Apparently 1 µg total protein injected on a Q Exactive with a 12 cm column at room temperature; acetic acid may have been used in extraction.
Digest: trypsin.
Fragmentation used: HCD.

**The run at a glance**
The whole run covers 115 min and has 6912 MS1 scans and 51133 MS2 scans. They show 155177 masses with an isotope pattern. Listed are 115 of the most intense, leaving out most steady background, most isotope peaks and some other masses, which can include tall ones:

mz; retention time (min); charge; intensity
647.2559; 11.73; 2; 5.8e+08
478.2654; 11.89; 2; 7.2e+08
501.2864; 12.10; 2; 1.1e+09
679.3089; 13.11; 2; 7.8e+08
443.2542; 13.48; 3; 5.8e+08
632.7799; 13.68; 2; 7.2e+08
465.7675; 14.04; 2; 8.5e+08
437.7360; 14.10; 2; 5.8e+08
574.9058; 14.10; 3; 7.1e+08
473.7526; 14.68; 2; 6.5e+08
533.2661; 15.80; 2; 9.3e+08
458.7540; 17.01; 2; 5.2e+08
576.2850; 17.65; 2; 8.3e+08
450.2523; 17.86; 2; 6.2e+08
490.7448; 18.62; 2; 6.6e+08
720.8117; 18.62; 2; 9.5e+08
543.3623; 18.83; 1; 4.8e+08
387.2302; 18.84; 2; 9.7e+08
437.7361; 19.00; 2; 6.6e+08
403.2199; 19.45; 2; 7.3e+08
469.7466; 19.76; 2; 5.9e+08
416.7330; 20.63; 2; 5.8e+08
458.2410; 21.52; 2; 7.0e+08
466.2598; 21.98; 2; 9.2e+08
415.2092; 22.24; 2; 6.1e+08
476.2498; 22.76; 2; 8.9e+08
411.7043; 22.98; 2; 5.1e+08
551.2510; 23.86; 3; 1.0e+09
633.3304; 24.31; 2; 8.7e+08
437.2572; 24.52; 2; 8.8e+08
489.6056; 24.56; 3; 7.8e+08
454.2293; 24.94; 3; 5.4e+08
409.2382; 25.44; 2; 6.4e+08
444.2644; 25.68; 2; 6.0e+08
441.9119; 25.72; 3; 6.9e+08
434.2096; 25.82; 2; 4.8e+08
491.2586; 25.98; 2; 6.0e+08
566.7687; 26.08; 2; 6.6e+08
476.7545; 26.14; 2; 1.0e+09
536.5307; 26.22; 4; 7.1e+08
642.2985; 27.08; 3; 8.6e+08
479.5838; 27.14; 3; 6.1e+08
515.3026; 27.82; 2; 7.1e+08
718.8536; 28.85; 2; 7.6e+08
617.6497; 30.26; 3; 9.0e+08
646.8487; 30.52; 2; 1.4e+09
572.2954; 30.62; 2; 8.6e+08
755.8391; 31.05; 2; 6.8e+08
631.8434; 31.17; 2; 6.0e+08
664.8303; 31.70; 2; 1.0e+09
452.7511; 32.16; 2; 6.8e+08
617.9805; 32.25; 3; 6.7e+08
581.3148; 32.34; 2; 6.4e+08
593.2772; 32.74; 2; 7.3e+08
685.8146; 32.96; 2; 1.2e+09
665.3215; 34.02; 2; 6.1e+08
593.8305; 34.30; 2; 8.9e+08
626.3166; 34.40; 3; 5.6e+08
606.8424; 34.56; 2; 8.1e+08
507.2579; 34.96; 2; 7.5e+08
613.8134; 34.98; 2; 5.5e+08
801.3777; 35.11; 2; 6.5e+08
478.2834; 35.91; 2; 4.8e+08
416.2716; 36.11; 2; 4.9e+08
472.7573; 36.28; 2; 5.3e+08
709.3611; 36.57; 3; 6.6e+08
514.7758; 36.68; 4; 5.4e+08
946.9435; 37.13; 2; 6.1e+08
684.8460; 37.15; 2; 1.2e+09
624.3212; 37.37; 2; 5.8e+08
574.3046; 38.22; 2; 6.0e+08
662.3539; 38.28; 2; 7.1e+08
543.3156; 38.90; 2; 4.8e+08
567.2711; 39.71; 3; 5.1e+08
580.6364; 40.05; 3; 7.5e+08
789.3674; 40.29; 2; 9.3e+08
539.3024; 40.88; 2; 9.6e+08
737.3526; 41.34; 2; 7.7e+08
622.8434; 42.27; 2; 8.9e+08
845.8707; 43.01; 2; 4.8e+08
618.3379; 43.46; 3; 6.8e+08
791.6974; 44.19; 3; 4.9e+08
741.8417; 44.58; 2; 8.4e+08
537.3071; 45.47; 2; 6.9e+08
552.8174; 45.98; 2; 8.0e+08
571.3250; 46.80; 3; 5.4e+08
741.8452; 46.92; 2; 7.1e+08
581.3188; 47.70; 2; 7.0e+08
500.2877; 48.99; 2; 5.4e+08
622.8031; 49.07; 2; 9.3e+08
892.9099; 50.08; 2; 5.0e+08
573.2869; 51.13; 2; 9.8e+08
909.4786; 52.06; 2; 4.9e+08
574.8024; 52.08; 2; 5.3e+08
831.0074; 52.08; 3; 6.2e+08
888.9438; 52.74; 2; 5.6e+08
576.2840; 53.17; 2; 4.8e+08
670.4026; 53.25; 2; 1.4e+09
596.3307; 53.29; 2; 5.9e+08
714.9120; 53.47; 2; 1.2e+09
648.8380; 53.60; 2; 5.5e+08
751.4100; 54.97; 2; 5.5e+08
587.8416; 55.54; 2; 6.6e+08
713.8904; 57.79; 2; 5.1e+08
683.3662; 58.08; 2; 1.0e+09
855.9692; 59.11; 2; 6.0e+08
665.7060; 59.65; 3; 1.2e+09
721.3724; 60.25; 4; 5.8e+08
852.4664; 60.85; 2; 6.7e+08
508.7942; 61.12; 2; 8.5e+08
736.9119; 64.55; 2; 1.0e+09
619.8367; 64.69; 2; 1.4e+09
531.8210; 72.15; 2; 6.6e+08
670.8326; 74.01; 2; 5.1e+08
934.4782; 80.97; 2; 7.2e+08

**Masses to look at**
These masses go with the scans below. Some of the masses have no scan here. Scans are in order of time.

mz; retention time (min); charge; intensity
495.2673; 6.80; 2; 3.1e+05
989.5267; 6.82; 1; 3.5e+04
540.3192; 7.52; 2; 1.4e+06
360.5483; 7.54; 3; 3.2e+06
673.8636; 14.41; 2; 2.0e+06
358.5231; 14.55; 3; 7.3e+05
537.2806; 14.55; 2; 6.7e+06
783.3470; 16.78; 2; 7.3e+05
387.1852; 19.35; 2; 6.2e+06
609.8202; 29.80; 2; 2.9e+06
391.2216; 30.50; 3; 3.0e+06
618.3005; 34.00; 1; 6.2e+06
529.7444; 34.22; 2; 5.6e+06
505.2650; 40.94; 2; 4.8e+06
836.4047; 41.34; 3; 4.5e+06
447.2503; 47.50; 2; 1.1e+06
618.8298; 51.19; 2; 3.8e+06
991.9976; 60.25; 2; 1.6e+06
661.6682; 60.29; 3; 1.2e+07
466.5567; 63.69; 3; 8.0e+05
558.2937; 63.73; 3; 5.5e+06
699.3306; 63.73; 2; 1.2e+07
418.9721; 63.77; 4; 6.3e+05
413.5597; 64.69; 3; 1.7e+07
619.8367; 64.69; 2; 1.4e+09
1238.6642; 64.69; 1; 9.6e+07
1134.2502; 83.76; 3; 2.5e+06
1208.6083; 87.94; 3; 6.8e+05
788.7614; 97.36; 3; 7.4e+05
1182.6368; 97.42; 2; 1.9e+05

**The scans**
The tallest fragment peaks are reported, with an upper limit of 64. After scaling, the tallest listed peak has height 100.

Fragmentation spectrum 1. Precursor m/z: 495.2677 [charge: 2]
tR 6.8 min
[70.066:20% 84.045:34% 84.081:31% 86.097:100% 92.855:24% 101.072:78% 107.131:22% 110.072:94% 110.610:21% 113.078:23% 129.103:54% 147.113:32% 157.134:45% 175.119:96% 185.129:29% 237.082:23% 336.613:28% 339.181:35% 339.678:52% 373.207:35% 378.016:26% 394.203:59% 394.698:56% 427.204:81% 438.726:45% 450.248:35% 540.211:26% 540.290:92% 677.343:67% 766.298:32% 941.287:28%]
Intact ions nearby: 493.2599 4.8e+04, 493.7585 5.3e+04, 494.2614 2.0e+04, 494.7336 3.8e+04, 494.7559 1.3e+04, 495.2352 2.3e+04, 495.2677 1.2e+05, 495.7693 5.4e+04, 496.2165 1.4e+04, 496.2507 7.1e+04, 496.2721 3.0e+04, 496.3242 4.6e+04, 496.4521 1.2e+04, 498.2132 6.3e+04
Peak labels:
y1	175.12
y3	427.20
y4	540.29
y5	677.34
y5^2+	339.18
y7^2+	438.73
b2	185.13
b4	450.25
y6-H2O^2+	394.20
y6-NH3^2+	394.70
a2	157.13
imm Q-NH3	84.05
imm L/I	86.10
imm Q	101.07
imm H	110.07
Sequence: LAQHIHDR
Confidence: 0.99
Other possibilities: none

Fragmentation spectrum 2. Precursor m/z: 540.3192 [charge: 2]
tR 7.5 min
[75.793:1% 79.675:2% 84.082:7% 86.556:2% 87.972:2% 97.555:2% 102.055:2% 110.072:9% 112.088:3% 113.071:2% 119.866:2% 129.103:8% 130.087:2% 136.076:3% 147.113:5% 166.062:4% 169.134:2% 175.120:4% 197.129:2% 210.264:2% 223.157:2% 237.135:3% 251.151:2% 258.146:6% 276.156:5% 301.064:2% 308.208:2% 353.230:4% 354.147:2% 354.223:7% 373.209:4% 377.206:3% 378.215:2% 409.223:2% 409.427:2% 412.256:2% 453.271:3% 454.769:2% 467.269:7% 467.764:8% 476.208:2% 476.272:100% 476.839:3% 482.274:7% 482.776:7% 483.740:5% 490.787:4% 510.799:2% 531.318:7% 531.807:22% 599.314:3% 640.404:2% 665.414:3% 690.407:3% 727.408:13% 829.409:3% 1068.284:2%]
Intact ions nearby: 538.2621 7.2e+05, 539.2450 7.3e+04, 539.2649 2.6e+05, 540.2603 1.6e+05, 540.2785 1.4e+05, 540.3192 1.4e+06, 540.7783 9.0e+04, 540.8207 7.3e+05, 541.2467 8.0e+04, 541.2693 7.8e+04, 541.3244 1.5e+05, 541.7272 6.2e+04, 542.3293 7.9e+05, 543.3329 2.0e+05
Peak labels:
y1	147.11
y2	276.16
y3	373.21
y6	727.41
y8^2+	490.79
b2	197.13
b3	353.23
b6^2+	354.22
b8^2+	467.27
y1-H2O	129.10
y1-NH3	130.09
y2-H2O	258.15
y8-NH3^2+	482.27
b6-NH3	690.41
a2	169.13
parent-H2O^2+	531.32
parent-NH3^2+	531.81
imm K-NH3	84.08
imm E	102.06
imm R-NH3	112.09
y8-NH3^2+ M+1	482.78
Sequence: VPRPTRPEK
Confidence: 0.99
Other possibilities: none

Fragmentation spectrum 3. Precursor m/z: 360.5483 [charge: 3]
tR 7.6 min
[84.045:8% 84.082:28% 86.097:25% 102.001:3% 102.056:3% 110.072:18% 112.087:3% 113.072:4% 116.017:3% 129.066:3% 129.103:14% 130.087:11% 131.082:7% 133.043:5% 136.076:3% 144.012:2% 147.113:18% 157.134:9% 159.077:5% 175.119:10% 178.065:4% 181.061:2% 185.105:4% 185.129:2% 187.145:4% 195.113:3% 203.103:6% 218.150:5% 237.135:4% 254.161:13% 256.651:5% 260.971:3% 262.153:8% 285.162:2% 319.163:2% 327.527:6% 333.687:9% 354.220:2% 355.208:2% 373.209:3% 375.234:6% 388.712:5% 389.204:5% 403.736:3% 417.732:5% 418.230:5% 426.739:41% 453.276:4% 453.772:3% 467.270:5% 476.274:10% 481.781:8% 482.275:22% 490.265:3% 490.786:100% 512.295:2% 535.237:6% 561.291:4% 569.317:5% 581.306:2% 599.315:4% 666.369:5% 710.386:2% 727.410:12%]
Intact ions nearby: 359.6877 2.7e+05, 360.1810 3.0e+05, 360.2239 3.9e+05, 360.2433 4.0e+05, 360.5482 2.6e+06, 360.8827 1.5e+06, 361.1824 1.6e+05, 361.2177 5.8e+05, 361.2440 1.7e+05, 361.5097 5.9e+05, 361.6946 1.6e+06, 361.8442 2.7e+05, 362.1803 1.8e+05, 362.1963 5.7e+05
The same neutral mass as scan 2, at another charge and at about the same time. Shared peaks include that scan's b6^2+, b8^2+, y1, y3, y6 and y8^2+.
Peak labels:
y1	147.11
y3	373.21
y6	727.41
y8^2+	490.79
y8^3+	327.53
b6^2+	354.22
b8^2+	467.27
y1-H2O	129.10
y1-NH3	130.09
y6-NH3	710.39
y8-H2O^2+	481.78
y8-NH3^2+	482.28
internal RPT	355.21
internal PTRPE	581.31
imm E-H2O	84.05
imm K-NH3	84.08
imm E	102.06
imm R-NH3	112.09
Sequence: VPRPTRPEK
Confidence: 0.95
Other possibilities: none

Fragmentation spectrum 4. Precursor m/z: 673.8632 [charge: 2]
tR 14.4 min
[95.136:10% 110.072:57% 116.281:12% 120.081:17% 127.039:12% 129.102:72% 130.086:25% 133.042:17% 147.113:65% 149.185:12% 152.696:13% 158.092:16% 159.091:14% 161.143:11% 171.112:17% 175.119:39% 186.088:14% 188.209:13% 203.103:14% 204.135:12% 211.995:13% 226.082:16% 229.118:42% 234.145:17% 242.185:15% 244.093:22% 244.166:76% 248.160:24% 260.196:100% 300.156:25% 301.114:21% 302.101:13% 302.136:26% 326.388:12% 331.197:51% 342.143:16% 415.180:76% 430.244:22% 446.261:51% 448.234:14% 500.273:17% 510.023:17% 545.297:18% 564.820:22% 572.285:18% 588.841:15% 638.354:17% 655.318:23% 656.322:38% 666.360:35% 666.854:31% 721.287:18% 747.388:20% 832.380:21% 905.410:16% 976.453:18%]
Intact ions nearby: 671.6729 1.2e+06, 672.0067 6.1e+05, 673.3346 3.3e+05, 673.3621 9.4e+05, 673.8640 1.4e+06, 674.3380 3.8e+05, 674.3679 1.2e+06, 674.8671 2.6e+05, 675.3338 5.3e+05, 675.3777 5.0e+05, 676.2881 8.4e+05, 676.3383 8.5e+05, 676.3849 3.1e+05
Peak labels:
y1	147.11
y2	260.20
y4	446.26
y8	905.41
y1-H2O	129.10
y1-NH3	130.09
y2-H2O	242.19
Sequence: KTLVQEDSADLK
Confidence: 0.55
Other possibilities: something unlisted (prob. 0.45)

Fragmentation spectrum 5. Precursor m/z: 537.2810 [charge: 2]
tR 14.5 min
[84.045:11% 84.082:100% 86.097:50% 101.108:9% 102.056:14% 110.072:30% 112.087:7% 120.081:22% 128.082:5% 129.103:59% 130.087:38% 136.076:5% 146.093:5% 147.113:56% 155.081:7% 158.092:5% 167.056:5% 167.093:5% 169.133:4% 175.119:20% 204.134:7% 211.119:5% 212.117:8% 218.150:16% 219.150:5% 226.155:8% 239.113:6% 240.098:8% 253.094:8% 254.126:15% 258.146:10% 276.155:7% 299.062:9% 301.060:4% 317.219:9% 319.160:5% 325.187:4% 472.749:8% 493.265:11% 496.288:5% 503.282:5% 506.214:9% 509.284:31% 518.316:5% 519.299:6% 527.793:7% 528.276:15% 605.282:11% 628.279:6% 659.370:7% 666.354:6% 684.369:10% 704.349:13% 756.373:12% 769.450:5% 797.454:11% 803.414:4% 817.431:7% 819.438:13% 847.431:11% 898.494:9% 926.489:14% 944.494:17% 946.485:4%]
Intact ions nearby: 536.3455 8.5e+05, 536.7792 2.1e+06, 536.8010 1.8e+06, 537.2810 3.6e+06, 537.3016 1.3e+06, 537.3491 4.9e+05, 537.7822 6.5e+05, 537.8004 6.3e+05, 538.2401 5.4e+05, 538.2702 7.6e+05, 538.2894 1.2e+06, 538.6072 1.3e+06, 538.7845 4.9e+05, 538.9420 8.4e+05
Peak labels:
y1	175.12
y4	506.21
y5	605.28
y6	704.35
y7	817.43
y1-NH3	158.09
b2-H2O	239.11
b2-NH3	240.10
parent-H2O^2+	528.28
imm Q-NH3	84.05
imm L/I	86.10
imm R-NH3	112.09
Sequence: QQIVVC[Carbamidomethyl]NGR
Confidence: 0.99
Other possibilities: none

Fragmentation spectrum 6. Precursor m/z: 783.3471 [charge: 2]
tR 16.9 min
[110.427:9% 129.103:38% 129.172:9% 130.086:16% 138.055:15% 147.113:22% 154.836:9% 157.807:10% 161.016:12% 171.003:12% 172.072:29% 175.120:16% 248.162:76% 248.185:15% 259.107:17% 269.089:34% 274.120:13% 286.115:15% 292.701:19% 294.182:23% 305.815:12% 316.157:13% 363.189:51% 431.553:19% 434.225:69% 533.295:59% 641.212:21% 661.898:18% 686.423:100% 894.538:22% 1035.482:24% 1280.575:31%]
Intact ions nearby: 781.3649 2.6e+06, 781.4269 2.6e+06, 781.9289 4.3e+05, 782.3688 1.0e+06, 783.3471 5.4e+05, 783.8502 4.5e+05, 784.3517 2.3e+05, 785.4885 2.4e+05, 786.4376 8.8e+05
Peak labels:
y1	147.11
y2	248.16
y3	363.19
y4	434.23
y5	533.30
y9	1035.48
y12	1280.58
b2	172.07
b3	286.12
y1-H2O	129.10
y1-NH3	130.09
b3-NH3	269.09
internal GNS	259.11
internal C[Carbamidomethyl]I	274.12
Sequence: NGNSGTDNC[Carbamidomethyl]IVADTK
Confidence: 0.99
Other possibilities: none

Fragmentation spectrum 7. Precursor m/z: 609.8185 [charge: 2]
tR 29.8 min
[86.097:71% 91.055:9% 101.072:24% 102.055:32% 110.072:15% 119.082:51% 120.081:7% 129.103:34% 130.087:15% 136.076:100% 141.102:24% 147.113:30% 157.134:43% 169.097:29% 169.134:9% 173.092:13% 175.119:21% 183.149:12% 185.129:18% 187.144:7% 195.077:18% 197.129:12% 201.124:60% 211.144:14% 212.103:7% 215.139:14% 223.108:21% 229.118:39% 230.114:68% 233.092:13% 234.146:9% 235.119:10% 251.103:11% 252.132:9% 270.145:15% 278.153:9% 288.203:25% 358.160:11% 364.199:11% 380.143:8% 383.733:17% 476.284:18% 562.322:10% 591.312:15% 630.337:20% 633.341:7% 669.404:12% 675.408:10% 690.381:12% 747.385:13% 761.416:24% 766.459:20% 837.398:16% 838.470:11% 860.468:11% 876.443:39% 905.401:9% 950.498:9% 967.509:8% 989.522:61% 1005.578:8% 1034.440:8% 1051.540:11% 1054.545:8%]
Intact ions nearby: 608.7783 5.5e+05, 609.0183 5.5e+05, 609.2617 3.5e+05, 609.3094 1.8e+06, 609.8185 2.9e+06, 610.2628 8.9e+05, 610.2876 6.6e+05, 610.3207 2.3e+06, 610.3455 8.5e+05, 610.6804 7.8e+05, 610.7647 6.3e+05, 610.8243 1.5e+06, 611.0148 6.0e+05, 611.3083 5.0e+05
Peak labels:
y1	175.12
y2	288.20
y4	476.28
y5	591.31
y6	690.38
y7	761.42
y8	876.44
y9	989.52
b2	230.11
b2-H2O	212.10
imm L/I	86.10
imm Q	101.07
Sequence: TQIDAVDSTIR
Confidence: 0.90
Other possibilities: none

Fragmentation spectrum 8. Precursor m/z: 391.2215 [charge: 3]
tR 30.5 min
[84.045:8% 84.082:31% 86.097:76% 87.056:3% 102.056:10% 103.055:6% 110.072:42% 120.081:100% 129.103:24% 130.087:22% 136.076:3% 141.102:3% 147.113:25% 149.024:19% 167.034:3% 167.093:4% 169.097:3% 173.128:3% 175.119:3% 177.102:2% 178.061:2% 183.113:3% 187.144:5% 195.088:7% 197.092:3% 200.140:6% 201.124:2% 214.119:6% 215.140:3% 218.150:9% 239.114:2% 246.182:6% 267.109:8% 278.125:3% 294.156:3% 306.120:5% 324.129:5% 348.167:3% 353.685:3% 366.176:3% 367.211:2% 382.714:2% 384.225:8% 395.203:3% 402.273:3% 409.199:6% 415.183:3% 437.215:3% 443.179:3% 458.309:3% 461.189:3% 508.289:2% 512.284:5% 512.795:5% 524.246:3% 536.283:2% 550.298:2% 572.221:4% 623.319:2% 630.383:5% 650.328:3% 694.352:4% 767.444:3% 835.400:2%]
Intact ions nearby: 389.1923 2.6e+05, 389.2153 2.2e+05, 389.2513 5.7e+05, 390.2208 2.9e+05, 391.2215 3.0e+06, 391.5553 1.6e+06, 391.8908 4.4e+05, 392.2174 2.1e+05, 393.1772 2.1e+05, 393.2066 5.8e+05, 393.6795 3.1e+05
Peak labels:
y1	147.11
y2	218.15
y4	402.27
y6	630.38
y7	767.44
y7^2+	384.23
y10^2+	512.80
y1-H2O	129.10
y1-NH3	130.09
y2-H2O	200.14
y2-NH3	201.12
a2	177.10
internal HE-CO	239.11
internal HE	267.11
internal HEV-H2O	348.17
internal HEV	366.18
internal GSLH	395.20
internal HEVA	437.22
imm E-H2O	84.05
imm K-NH3	84.08
imm L/I	86.10
imm E	102.06
imm H	110.07
imm F	120.08
Sequence: FGSLHEVALAK
Confidence: 0.98
Other possibilities: none

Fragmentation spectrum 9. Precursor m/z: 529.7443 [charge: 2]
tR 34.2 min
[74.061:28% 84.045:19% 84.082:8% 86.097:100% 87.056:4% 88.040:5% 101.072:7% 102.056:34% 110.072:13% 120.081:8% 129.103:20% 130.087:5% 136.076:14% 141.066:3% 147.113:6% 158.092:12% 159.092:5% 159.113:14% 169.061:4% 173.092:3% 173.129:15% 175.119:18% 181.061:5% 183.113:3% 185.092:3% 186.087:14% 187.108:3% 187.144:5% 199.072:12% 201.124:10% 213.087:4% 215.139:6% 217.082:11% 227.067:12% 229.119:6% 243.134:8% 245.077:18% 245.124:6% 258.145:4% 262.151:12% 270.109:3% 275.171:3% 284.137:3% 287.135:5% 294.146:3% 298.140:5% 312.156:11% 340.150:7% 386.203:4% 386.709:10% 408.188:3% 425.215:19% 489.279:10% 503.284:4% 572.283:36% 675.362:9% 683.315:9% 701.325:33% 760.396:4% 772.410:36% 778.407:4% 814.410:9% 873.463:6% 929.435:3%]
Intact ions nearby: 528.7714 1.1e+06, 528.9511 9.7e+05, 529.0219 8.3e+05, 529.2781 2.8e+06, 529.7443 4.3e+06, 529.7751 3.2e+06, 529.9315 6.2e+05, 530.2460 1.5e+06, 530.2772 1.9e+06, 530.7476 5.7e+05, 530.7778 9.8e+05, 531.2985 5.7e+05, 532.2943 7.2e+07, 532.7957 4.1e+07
Peak labels:
y1	175.12
y2	262.15
y3	425.22
y4	572.28
y5	701.33
y6	814.41
y7	929.44
b2	245.08
y1-NH3	158.09
y2-NH3	245.12
y3-NH3	408.19
y5-H2O	683.32
b2-H2O	227.07
b3-H2O	340.15
a1	102.06
a2	217.08
internal DI-CO	201.12
internal IE-CO	215.14
internal DI	229.12
internal IE	243.13
imm E-H2O	84.05
imm L/I	86.10
imm D	88.04
imm F	120.08
imm Y	136.08
Sequence: EDIEFYSR
Confidence: 0.99
Other possibilities: none

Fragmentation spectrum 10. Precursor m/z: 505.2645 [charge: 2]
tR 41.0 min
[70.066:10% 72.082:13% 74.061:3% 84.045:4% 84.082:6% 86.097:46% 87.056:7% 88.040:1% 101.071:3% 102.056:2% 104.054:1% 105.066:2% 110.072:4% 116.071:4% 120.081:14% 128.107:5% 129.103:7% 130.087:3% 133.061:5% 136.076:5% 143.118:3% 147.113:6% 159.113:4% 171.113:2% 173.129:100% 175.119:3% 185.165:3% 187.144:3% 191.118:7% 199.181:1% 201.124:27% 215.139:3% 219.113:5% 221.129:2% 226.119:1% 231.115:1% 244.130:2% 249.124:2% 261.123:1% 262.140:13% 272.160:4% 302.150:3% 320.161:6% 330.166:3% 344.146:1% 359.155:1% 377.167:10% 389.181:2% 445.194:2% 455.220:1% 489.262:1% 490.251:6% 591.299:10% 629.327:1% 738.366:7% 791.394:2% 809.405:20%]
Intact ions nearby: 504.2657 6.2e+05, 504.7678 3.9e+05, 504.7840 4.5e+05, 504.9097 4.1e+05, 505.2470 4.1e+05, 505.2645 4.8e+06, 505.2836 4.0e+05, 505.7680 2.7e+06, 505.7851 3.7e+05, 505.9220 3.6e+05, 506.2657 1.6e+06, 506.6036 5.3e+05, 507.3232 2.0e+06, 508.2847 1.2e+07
Peak labels:
y1	147.11
y2	262.14
y3	377.17
y4	490.25
y5	591.30
y6	738.37
y7	809.41
b2	201.12
b3	272.16
y1-H2O	129.10
y1-NH3	130.09
y2-H2O	244.13
y3-H2O	359.16
y7-H2O	791.39
a2	173.13
internal TL-CO	187.14
internal AF-CO	191.12
internal TL	215.14
internal AF	219.11
internal FT-CO	221.13
internal FT-H2O	231.12
internal FT	249.12
internal AFT-H2O	302.15
internal AFT	320.16
internal TLD	330.17
internal LDD	344.15
internal TLDD	445.19
imm T	74.06
imm K-NH3	84.08
imm L/I	86.10
imm D	88.04
imm F	120.08
Sequence: SIAFTLDDK
Confidence: 0.99
Other possibilities: none

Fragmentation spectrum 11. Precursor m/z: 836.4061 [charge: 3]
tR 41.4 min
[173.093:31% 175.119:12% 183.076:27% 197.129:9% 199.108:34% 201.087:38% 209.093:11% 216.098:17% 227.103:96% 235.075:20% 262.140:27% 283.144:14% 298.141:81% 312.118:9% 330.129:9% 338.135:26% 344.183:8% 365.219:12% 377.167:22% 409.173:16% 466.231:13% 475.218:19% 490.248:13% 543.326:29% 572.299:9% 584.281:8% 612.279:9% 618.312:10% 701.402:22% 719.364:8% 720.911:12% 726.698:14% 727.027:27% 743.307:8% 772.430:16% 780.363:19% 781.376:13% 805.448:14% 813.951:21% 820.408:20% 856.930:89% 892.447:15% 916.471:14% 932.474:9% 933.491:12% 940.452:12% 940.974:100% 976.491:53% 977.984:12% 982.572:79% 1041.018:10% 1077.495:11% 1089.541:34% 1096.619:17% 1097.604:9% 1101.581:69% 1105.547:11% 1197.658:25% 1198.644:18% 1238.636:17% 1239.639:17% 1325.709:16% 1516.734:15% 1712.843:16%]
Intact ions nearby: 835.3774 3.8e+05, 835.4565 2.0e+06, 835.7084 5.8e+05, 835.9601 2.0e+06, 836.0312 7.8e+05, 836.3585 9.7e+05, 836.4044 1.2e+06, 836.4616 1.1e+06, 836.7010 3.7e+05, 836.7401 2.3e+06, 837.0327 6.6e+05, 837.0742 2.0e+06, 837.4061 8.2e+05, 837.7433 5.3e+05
Peak labels:
y2	262.14
y3	377.17
y4	490.25
y5	618.31
y6	719.36
y7	820.41
y8	933.49
y10	1101.58
y11	1238.64
y13	1516.73
y15	1712.84
y15^2+	856.93
y16^2+	892.45
y17^2+	940.97
y18^2+	976.49
y19^2+	1041.02
y20^2+	1089.54
y20^3+	726.70
b2	201.09
b3	330.13
y8-NH3	916.47
b2-H2O	183.08
b3-H2O	312.12
b4-H2O	409.17
a2	173.09
internal PV	197.13
internal EP-CO	199.11
internal EP-H2O	209.09
internal EP	227.10
internal AEP	298.14
internal PAPV	365.22
internal PEAPA	466.23
internal PVYD	475.22
internal PVYDH	612.28
y20^3+ M+1	727.03
y11 M+1	1239.64
Sequence: EAEPEAPAPVYDHPAITTQIDDK
Confidence: 0.99
Other possibilities: none
Probable second peptide in the scan: SM[Oxidation]LGATNPLASAPGTIR [z=2] - y1 175.12, b2 235.08, y5 543.33, y8 772.43, y10 982.57, y11 1096.62, y12 1197.66

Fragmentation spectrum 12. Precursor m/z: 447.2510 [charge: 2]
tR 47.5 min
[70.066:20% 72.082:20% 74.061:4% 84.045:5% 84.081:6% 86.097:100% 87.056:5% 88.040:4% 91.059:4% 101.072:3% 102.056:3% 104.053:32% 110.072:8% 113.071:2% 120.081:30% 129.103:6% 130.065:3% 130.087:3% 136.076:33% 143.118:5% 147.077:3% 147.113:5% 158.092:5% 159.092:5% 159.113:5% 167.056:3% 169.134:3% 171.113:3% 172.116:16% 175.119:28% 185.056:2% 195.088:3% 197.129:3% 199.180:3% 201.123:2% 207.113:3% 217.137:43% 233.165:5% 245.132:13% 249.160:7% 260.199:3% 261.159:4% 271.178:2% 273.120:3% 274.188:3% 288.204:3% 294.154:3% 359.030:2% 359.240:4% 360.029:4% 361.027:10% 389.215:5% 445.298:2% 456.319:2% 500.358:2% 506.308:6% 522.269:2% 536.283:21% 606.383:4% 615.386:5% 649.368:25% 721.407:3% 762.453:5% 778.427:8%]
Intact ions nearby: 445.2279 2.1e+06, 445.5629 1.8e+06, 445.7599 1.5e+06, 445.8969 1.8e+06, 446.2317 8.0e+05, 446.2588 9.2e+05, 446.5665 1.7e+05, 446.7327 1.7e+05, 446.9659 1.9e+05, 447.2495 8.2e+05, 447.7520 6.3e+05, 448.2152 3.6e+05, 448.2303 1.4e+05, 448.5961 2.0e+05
Peak labels:
y1	175.12
y3	389.22
y4	536.28
y5	649.37
y6	762.45
b2	245.13
y1-NH3	158.09
y2-NH3	273.12
a2	217.14
internal IF-CO	233.17
internal IF	261.16
imm V	72.08
imm L/I	86.10
imm D	88.04
imm M	104.05
imm F	120.08
Sequence: MLIFVDR
Confidence: 0.95
Other possibilities: none

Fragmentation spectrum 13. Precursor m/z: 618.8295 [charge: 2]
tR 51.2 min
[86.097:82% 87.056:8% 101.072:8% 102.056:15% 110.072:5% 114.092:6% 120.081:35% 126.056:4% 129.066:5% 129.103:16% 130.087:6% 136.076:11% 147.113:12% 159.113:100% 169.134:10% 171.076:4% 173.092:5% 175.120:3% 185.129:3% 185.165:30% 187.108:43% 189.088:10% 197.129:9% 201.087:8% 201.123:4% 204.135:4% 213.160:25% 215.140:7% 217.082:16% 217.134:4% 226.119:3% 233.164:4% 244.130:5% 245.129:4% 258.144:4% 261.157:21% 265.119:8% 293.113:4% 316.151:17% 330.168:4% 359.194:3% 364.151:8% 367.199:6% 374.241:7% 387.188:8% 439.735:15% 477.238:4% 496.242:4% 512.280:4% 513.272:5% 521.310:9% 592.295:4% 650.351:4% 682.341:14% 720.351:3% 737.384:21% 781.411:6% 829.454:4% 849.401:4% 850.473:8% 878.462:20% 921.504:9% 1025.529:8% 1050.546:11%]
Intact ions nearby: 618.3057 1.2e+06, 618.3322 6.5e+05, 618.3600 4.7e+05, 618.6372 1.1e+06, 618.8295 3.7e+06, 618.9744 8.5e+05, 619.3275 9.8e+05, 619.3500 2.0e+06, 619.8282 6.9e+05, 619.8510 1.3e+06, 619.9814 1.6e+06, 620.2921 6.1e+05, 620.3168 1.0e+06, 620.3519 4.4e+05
Peak labels:
y1	147.11
y2	261.16
y3	374.24
y4	521.31
y5	650.35
y6	737.38
y7	850.47
y8	921.50
y9	1050.55
b2	187.11
b3	316.15
b4	387.19
y1-H2O	129.10
y1-NH3	130.09
y2-NH3	244.13
y6-NH3	720.35
a2	159.11
a4	359.19
internal EA-CO	173.09
internal AL	185.13
internal SE-CO	189.09
internal EA	201.09
internal LS	201.12
internal SE	217.08
internal LSE	330.17
internal SEF	364.15
internal LSEF	477.24
imm L/I	86.10
imm N	87.06
imm E	102.06
imm F	120.08
Sequence: SVEALSEFINK
Confidence: 0.99
Other possibilities: none

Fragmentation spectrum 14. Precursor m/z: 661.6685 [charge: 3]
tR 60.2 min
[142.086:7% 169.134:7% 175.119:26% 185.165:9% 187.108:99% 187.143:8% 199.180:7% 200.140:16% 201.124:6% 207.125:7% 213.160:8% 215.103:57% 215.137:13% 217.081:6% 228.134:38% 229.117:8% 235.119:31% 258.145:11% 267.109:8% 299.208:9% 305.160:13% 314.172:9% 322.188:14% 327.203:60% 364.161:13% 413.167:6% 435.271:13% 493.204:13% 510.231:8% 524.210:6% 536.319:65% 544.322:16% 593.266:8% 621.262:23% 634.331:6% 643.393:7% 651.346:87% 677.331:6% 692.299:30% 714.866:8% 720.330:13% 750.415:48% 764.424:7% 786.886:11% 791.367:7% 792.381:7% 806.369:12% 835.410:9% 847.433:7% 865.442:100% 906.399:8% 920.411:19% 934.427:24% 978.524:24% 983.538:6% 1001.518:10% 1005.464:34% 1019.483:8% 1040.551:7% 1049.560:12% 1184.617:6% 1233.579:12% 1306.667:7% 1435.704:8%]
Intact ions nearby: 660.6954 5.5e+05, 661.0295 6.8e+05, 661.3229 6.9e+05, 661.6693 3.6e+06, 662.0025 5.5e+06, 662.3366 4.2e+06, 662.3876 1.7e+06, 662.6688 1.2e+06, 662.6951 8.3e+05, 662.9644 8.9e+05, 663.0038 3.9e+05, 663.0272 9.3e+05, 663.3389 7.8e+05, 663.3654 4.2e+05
Peak labels:
y1	175.12
y2	322.19
y3	435.27
y4	536.32
y5	651.35
y6	750.42
y7	865.44
y8	978.52
y9	1049.56
y11	1306.67
y12	1435.70
y13^2+	786.89
y14^2+	835.41
b2	215.10
b3	314.17
b6	677.33
b7	806.37
b8	934.43
b9	1005.46
b11	1233.58
y2-NH3	305.16
y7-H2O	847.43
a2	187.11
internal TI-CO	187.14
internal LD-CO	201.12
internal PH-CO	207.13
internal TI	215.14
internal DT	217.08
internal LD	229.12
internal PH	235.12
internal HE	267.11
internal PHE	364.16
internal PHEE	493.20
internal HEEQ	524.21
internal PHEEQ	621.26
internal PHEEQA	692.30
Sequence: DVVPHEEQALDVDTIFR
Confidence: 0.99
Other possibilities: none

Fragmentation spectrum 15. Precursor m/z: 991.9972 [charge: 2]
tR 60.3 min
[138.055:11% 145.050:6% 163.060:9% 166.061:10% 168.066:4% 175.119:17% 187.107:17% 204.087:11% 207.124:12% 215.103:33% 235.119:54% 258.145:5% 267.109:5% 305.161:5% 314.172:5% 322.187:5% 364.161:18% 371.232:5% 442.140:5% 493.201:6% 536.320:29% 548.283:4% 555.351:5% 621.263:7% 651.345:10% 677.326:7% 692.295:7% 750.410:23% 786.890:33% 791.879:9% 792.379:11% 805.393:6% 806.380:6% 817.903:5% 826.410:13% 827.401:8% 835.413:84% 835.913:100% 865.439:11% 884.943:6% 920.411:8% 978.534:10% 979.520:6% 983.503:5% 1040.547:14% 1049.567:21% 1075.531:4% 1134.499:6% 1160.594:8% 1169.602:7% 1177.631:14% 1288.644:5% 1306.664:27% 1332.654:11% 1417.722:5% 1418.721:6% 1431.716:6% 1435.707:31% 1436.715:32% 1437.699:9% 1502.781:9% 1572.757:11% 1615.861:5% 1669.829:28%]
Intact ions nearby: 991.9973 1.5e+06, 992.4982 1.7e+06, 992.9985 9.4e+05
Same neutral mass as scan 14, in a different charge state and at about the same time. Recurring here: scan 14's y6, y7, y8, y9, y11, y12, y13^2+ and y14^2+.
Peak labels:
y1	175.12
y2	322.19
y4	536.32
y5	651.35
y6	750.41
y7	865.44
y8	978.53
y9	1049.57
y10	1177.63
y11	1306.66
y12	1435.71
y13	1572.76
y13^2+	786.89
y14	1669.83
y14^2+	835.41
y15^2+	884.94
b2	215.10
b3	314.17
b5	548.28
b6	677.33
b7	806.38
b12	1332.65
y2-NH3	305.16
y10-NH3	1160.59
y11-H2O	1288.64
y14-H2O^2+	826.41
a2	187.11
internal PH-CO	207.12
internal PH	235.12
internal HE	267.11
internal PHE	364.16
internal PHEE	493.20
internal PHEEQ	621.26
y14^2+ M+1	835.91
y12 M+1	1436.72
Sequence: DVVPHEEQALDVDTIFR
Confidence: 0.99
Other possibilities: none

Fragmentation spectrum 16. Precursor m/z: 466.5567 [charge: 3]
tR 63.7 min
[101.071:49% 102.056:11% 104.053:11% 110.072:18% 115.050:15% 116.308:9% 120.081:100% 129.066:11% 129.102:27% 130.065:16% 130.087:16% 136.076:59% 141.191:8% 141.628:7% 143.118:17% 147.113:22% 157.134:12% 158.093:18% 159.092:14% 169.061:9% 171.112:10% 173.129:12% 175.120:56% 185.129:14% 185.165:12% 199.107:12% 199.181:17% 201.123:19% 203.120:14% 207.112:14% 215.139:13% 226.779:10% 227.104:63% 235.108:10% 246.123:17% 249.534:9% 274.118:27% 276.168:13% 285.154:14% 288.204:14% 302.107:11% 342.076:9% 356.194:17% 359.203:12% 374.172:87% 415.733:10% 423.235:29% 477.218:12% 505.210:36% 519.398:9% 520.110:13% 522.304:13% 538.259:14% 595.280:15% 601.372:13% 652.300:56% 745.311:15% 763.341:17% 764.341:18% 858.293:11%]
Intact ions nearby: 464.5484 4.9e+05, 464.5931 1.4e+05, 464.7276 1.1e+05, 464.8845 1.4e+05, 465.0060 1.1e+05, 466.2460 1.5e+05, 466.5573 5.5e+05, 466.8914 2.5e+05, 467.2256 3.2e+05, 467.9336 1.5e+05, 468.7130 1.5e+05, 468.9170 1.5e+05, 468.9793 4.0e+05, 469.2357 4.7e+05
Peak labels:
y1	175.12
y2	276.17
y3	423.24
y4	538.26
y5	595.28
y6	652.30
b2	227.10
b3	374.17
b4	505.21
y1-NH3	158.09
y7-NH3	763.34
a2	199.11
a4	477.22
internal GG	115.05
internal IQGG	356.19
imm Q	101.07
imm E	102.06
imm M	104.05
imm F	120.08
Sequence: PEFMIQGGDFTR
Confidence: 0.99
Other possibilities: none

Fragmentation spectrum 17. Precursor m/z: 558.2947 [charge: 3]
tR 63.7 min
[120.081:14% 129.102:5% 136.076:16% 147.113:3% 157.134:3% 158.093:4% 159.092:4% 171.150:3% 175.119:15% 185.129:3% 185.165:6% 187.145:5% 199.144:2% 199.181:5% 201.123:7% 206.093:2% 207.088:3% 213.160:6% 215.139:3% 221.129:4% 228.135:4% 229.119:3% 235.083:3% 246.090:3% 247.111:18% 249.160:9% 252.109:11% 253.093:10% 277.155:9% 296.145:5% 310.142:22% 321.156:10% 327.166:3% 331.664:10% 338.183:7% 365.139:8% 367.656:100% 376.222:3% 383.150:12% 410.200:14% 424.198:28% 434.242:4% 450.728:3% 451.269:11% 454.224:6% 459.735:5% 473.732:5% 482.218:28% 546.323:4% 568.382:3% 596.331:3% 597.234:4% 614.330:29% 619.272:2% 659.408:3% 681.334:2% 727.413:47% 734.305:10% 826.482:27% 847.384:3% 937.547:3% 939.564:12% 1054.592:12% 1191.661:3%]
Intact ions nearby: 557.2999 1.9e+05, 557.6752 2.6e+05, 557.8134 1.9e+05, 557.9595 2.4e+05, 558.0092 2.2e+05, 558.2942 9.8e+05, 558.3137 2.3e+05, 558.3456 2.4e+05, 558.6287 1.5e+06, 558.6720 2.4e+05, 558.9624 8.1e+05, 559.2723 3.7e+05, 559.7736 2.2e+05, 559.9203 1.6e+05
Peak labels:
y1	175.12
y2	338.18
y3	451.27
y4	614.33
y5	727.41
y6	826.48
y7	939.56
y8	1054.59
y9	1191.66
y9^2+	596.33
b2	252.11
b3	383.15
b4	482.22
b5	619.27
b5^2+	310.14
b6	734.31
b6^2+	367.66
b7	847.38
b7^2+	424.20
b8^2+	473.73
y1-NH3	158.09
y2-NH3	321.16
y3-NH3	434.24
b2-NH3	235.08
b3-H2O	365.14
a4	454.22
internal LV-CO	185.17
internal DL-CO	201.12
internal LV	213.16
internal DL	229.12
internal NM	246.09
internal LY-CO	249.16
internal HD	253.09
internal LY	277.16
internal VLY	376.22
imm Y	136.08
Sequence: HNMVHDLVLYLYR
Confidence: 0.99
Other possibilities: none

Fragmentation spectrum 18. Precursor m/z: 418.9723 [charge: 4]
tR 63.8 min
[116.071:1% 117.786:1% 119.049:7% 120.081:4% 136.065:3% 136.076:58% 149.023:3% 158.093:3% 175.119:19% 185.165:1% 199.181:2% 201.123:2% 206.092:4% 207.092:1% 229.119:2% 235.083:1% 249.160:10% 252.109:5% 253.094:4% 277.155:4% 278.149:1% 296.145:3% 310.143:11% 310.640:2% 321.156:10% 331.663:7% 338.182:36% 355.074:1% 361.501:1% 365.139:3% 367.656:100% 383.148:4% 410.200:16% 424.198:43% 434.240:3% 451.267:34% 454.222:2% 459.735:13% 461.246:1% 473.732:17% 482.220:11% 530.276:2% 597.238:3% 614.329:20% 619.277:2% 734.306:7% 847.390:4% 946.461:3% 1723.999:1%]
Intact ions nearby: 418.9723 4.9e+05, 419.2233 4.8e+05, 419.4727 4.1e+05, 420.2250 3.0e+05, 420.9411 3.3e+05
Same neutral mass as scan 17, at another charge and at about the same time. The peaks in common include that scan's b6^2+, b7, b7^2+, b8^2+, y1, y2, y3 and y4.
Peak labels:
y1	175.12
y2	338.18
y3	451.27
y4	614.33
b2	252.11
b3	383.15
b4	482.22
b5	619.28
b5^2+	310.14
b6	734.31
b6^2+	367.66
b7	847.39
b7^2+	424.20
b8	946.46
b8^2+	473.73
b9^2+	530.28
y1-NH3	158.09
y2-NH3	321.16
y3-NH3	434.24
b2-NH3	235.08
b3-H2O	365.14
a4	454.22
internal DL-CO	201.12
internal DL	229.12
internal LY-CO	249.16
internal HD	253.09
internal LY	277.16
imm Y	136.08
Sequence: HNMVHDLVLYLYR
Confidence: 0.99
Other possibilities: none

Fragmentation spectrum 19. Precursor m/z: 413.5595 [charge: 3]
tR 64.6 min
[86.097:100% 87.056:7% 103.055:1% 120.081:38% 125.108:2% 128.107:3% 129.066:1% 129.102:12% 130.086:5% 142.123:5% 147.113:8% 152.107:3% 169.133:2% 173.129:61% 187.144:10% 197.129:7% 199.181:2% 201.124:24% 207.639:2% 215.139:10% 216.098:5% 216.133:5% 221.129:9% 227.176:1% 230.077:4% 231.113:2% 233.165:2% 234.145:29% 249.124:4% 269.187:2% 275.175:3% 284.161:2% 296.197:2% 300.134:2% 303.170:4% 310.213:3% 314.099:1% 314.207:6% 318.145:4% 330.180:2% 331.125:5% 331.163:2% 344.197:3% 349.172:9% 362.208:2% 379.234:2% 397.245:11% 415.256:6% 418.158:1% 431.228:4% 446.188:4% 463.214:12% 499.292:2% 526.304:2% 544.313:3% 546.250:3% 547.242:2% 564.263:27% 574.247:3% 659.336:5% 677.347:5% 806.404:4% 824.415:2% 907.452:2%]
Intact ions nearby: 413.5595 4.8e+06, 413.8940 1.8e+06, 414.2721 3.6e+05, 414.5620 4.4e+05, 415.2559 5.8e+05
Peak labels:
y1	147.11
y2	234.15
y3	349.17
y4	463.21
y5	564.26
y6	677.35
y7	824.42
b2	201.12
b3	314.21
b4	415.26
y1-H2O	129.10
y1-NH3	130.09
y2-H2O	216.13
y3-H2O	331.16
y4-NH3	446.19
y5-H2O	546.25
y5-NH3	547.24
y6-H2O	659.34
y7-H2O	806.40
y8-H2O	907.45
b3-H2O	296.20
b4-H2O	397.25
b5-H2O	544.31
a2	173.13
internal LT-CO	187.14
internal LT-H2O	197.13
internal LL-CO	199.18
internal LT	215.14
internal TN	216.10
internal TF-CO	221.13
internal LL	227.18
internal ND	230.08
internal TF-H2O	231.11
internal TF	249.12
internal TND	331.13
internal LTF-H2O	344.20
internal LTF	362.21
internal TNDS	418.16
imm L/I	86.10
imm N	87.06
imm F	120.08
Sequence: SLLTFLTNDSK
Confidence: 0.99
Other possibilities: none

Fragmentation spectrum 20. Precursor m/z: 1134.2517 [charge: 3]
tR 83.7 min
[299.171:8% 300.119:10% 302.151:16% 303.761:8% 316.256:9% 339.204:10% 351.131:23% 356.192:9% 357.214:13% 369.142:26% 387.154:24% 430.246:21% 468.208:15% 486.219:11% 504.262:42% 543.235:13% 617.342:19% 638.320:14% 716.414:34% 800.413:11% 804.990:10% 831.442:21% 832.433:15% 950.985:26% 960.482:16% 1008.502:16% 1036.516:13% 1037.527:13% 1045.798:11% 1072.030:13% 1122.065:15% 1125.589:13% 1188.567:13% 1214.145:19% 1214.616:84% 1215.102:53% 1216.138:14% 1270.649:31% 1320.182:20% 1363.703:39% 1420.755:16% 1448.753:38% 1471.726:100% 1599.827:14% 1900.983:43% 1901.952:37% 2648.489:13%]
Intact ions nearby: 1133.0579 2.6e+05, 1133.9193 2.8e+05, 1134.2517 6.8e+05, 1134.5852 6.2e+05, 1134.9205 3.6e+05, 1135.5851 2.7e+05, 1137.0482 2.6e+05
Peak labels:
y4	504.26
y5	617.34
y6	716.41
y7	831.44
y8	960.48
y12	1471.73
y13	1599.83
y13^2+	800.41
y16	1900.98
y16^2+	950.99
y18^2+	1036.52
y19^2+	1072.03
y23^2+	1270.65
y24^2+	1320.18
y25^2+	1363.70
b28^2+	1448.75
b3-H2O	300.12
b4-H2O	387.15
b5-H2O	486.22
b6-H2O	543.24
internal LGQ	299.17
internal PGF	302.15
internal GQVA	356.19
internal SVGL	357.21
internal PGFK	430.25
Sequence: ESTSVGLSVLGQVAGNPGFKPWEVEDVLPTMR as its M+1 isotope
Confidence: 0.90
Other possibilities: none

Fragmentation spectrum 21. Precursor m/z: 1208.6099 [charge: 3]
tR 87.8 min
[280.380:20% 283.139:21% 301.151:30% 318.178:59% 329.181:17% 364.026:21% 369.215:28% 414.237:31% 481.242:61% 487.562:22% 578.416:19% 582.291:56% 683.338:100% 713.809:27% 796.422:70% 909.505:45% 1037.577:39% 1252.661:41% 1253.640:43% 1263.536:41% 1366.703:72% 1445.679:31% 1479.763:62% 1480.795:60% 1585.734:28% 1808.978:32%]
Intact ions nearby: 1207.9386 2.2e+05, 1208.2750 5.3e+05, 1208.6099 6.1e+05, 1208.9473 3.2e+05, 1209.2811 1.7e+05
Peak labels:
y3	318.18
y4	481.24
y5	582.29
y6	683.34
y7	796.42
y8	909.51
y9	1037.58
y11	1252.66
y12	1366.70
b3	301.15
b4	414.24
b3-H2O	283.14
internal LSQ	329.18
Sequence: QTAIFGGDSTDSTYIGSLSQILNSQQILTTYGNK as its M+2 isotope
Confidence: 0.90
Other possibilities: none

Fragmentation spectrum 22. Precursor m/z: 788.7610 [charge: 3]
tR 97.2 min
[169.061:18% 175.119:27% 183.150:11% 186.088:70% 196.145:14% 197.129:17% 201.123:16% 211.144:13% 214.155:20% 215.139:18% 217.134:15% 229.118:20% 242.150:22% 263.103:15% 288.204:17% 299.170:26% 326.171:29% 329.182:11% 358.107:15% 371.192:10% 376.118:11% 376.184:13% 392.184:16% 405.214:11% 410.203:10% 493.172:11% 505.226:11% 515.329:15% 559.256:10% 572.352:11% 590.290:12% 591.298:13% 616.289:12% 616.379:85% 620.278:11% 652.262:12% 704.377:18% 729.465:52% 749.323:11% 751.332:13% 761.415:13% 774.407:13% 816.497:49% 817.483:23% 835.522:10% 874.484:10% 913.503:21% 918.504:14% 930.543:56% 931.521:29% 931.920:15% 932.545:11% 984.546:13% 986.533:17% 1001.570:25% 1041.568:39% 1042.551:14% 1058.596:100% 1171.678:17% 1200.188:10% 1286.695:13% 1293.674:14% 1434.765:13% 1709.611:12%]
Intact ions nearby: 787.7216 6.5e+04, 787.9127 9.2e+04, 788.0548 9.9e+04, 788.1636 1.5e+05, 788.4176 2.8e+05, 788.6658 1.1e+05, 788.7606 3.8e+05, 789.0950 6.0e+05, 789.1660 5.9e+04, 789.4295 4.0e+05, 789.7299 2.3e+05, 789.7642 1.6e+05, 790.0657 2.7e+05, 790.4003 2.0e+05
Peak labels:
y1	175.12
y2	288.20
y4	515.33
y5	616.38
y6	729.47
y7	816.50
y8	930.54
y9	1001.57
y10	1058.60
y11	1171.68
y12	1286.70
b2	186.09
b3	299.17
b5	590.29
y8-NH3	913.50
y9-NH3	984.55
y10-NH3	1041.57
b2-NH3	169.06
b4-NH3	410.20
internal IT-H2O	197.13
internal SI	201.12
internal QL-CO	214.16
internal IT	215.14
internal VE	229.12
internal QL	242.15
internal FD	263.10
internal ITN	329.18
internal YVE	392.18
internal LQY	405.21
Sequence: GQLQYVEIFDIGANSITNILR
Confidence: 0.99
Other possibilities: none

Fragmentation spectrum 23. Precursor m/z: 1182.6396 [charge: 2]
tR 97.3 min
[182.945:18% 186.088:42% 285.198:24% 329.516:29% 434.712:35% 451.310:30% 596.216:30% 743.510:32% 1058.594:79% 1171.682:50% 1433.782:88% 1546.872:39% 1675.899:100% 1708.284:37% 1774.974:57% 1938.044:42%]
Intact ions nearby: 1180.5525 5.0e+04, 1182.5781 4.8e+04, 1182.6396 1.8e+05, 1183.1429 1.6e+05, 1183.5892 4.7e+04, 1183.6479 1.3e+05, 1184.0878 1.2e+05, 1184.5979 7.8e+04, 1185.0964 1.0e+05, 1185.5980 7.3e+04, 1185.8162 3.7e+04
Same neutral mass as scan 22, at another charge and at about the same time. Shared peaks include that scan's b2, y10 and y11.
Peak labels:
y10	1058.59
y11	1171.68
y13	1433.78
y14	1546.87
y15	1675.90
y16	1774.97
y17	1938.04
b2	186.09
Sequence: GQLQYVEIFDIGANSITNILR
Confidence: 0.90
Other possibilities: none

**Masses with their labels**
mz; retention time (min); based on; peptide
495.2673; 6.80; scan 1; LAQHIHDR
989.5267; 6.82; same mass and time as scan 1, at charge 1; LAQHIHDR
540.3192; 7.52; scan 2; VPRPTRPEK
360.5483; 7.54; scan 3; VPRPTRPEK
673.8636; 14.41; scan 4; KTLVQEDSADLK (uncertain)
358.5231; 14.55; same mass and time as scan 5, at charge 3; QQIVVC[Carbamidomethyl]NGR
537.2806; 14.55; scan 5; QQIVVC[Carbamidomethyl]NGR
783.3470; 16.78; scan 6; NGNSGTDNC[Carbamidomethyl]IVADTK
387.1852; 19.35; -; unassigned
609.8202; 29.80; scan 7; TQIDAVDSTIR
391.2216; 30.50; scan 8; FGSLHEVALAK
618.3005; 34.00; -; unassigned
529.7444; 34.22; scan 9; EDIEFYSR
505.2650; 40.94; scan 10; SIAFTLDDK
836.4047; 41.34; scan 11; EAEPEAPAPVYDHPAITTQIDDK
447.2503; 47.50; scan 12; MLIFVDR
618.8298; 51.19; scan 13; SVEALSEFINK
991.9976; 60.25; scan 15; DVVPHEEQALDVDTIFR
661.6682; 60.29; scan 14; DVVPHEEQALDVDTIFR
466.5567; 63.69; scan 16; PEFMIQGGDFTR
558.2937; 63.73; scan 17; HNMVHDLVLYLYR
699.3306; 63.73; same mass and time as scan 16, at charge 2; PEFMIQGGDFTR
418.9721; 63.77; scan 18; HNMVHDLVLYLYR
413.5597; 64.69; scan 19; SLLTFLTNDSK
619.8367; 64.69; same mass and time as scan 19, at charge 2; SLLTFLTNDSK
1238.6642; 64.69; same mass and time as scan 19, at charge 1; SLLTFLTNDSK
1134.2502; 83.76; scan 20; ESTSVGLSVLGQVAGNPGFKPWEVEDVLPTMR as its M+1 isotope
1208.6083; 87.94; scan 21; QTAIFGGDSTDSTYIGSLSQILNSQQILTTYGNK as its M+2 isotope
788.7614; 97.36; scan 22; GQLQYVEIFDIGANSITNILR
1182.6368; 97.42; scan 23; GQLQYVEIFDIGANSITNILR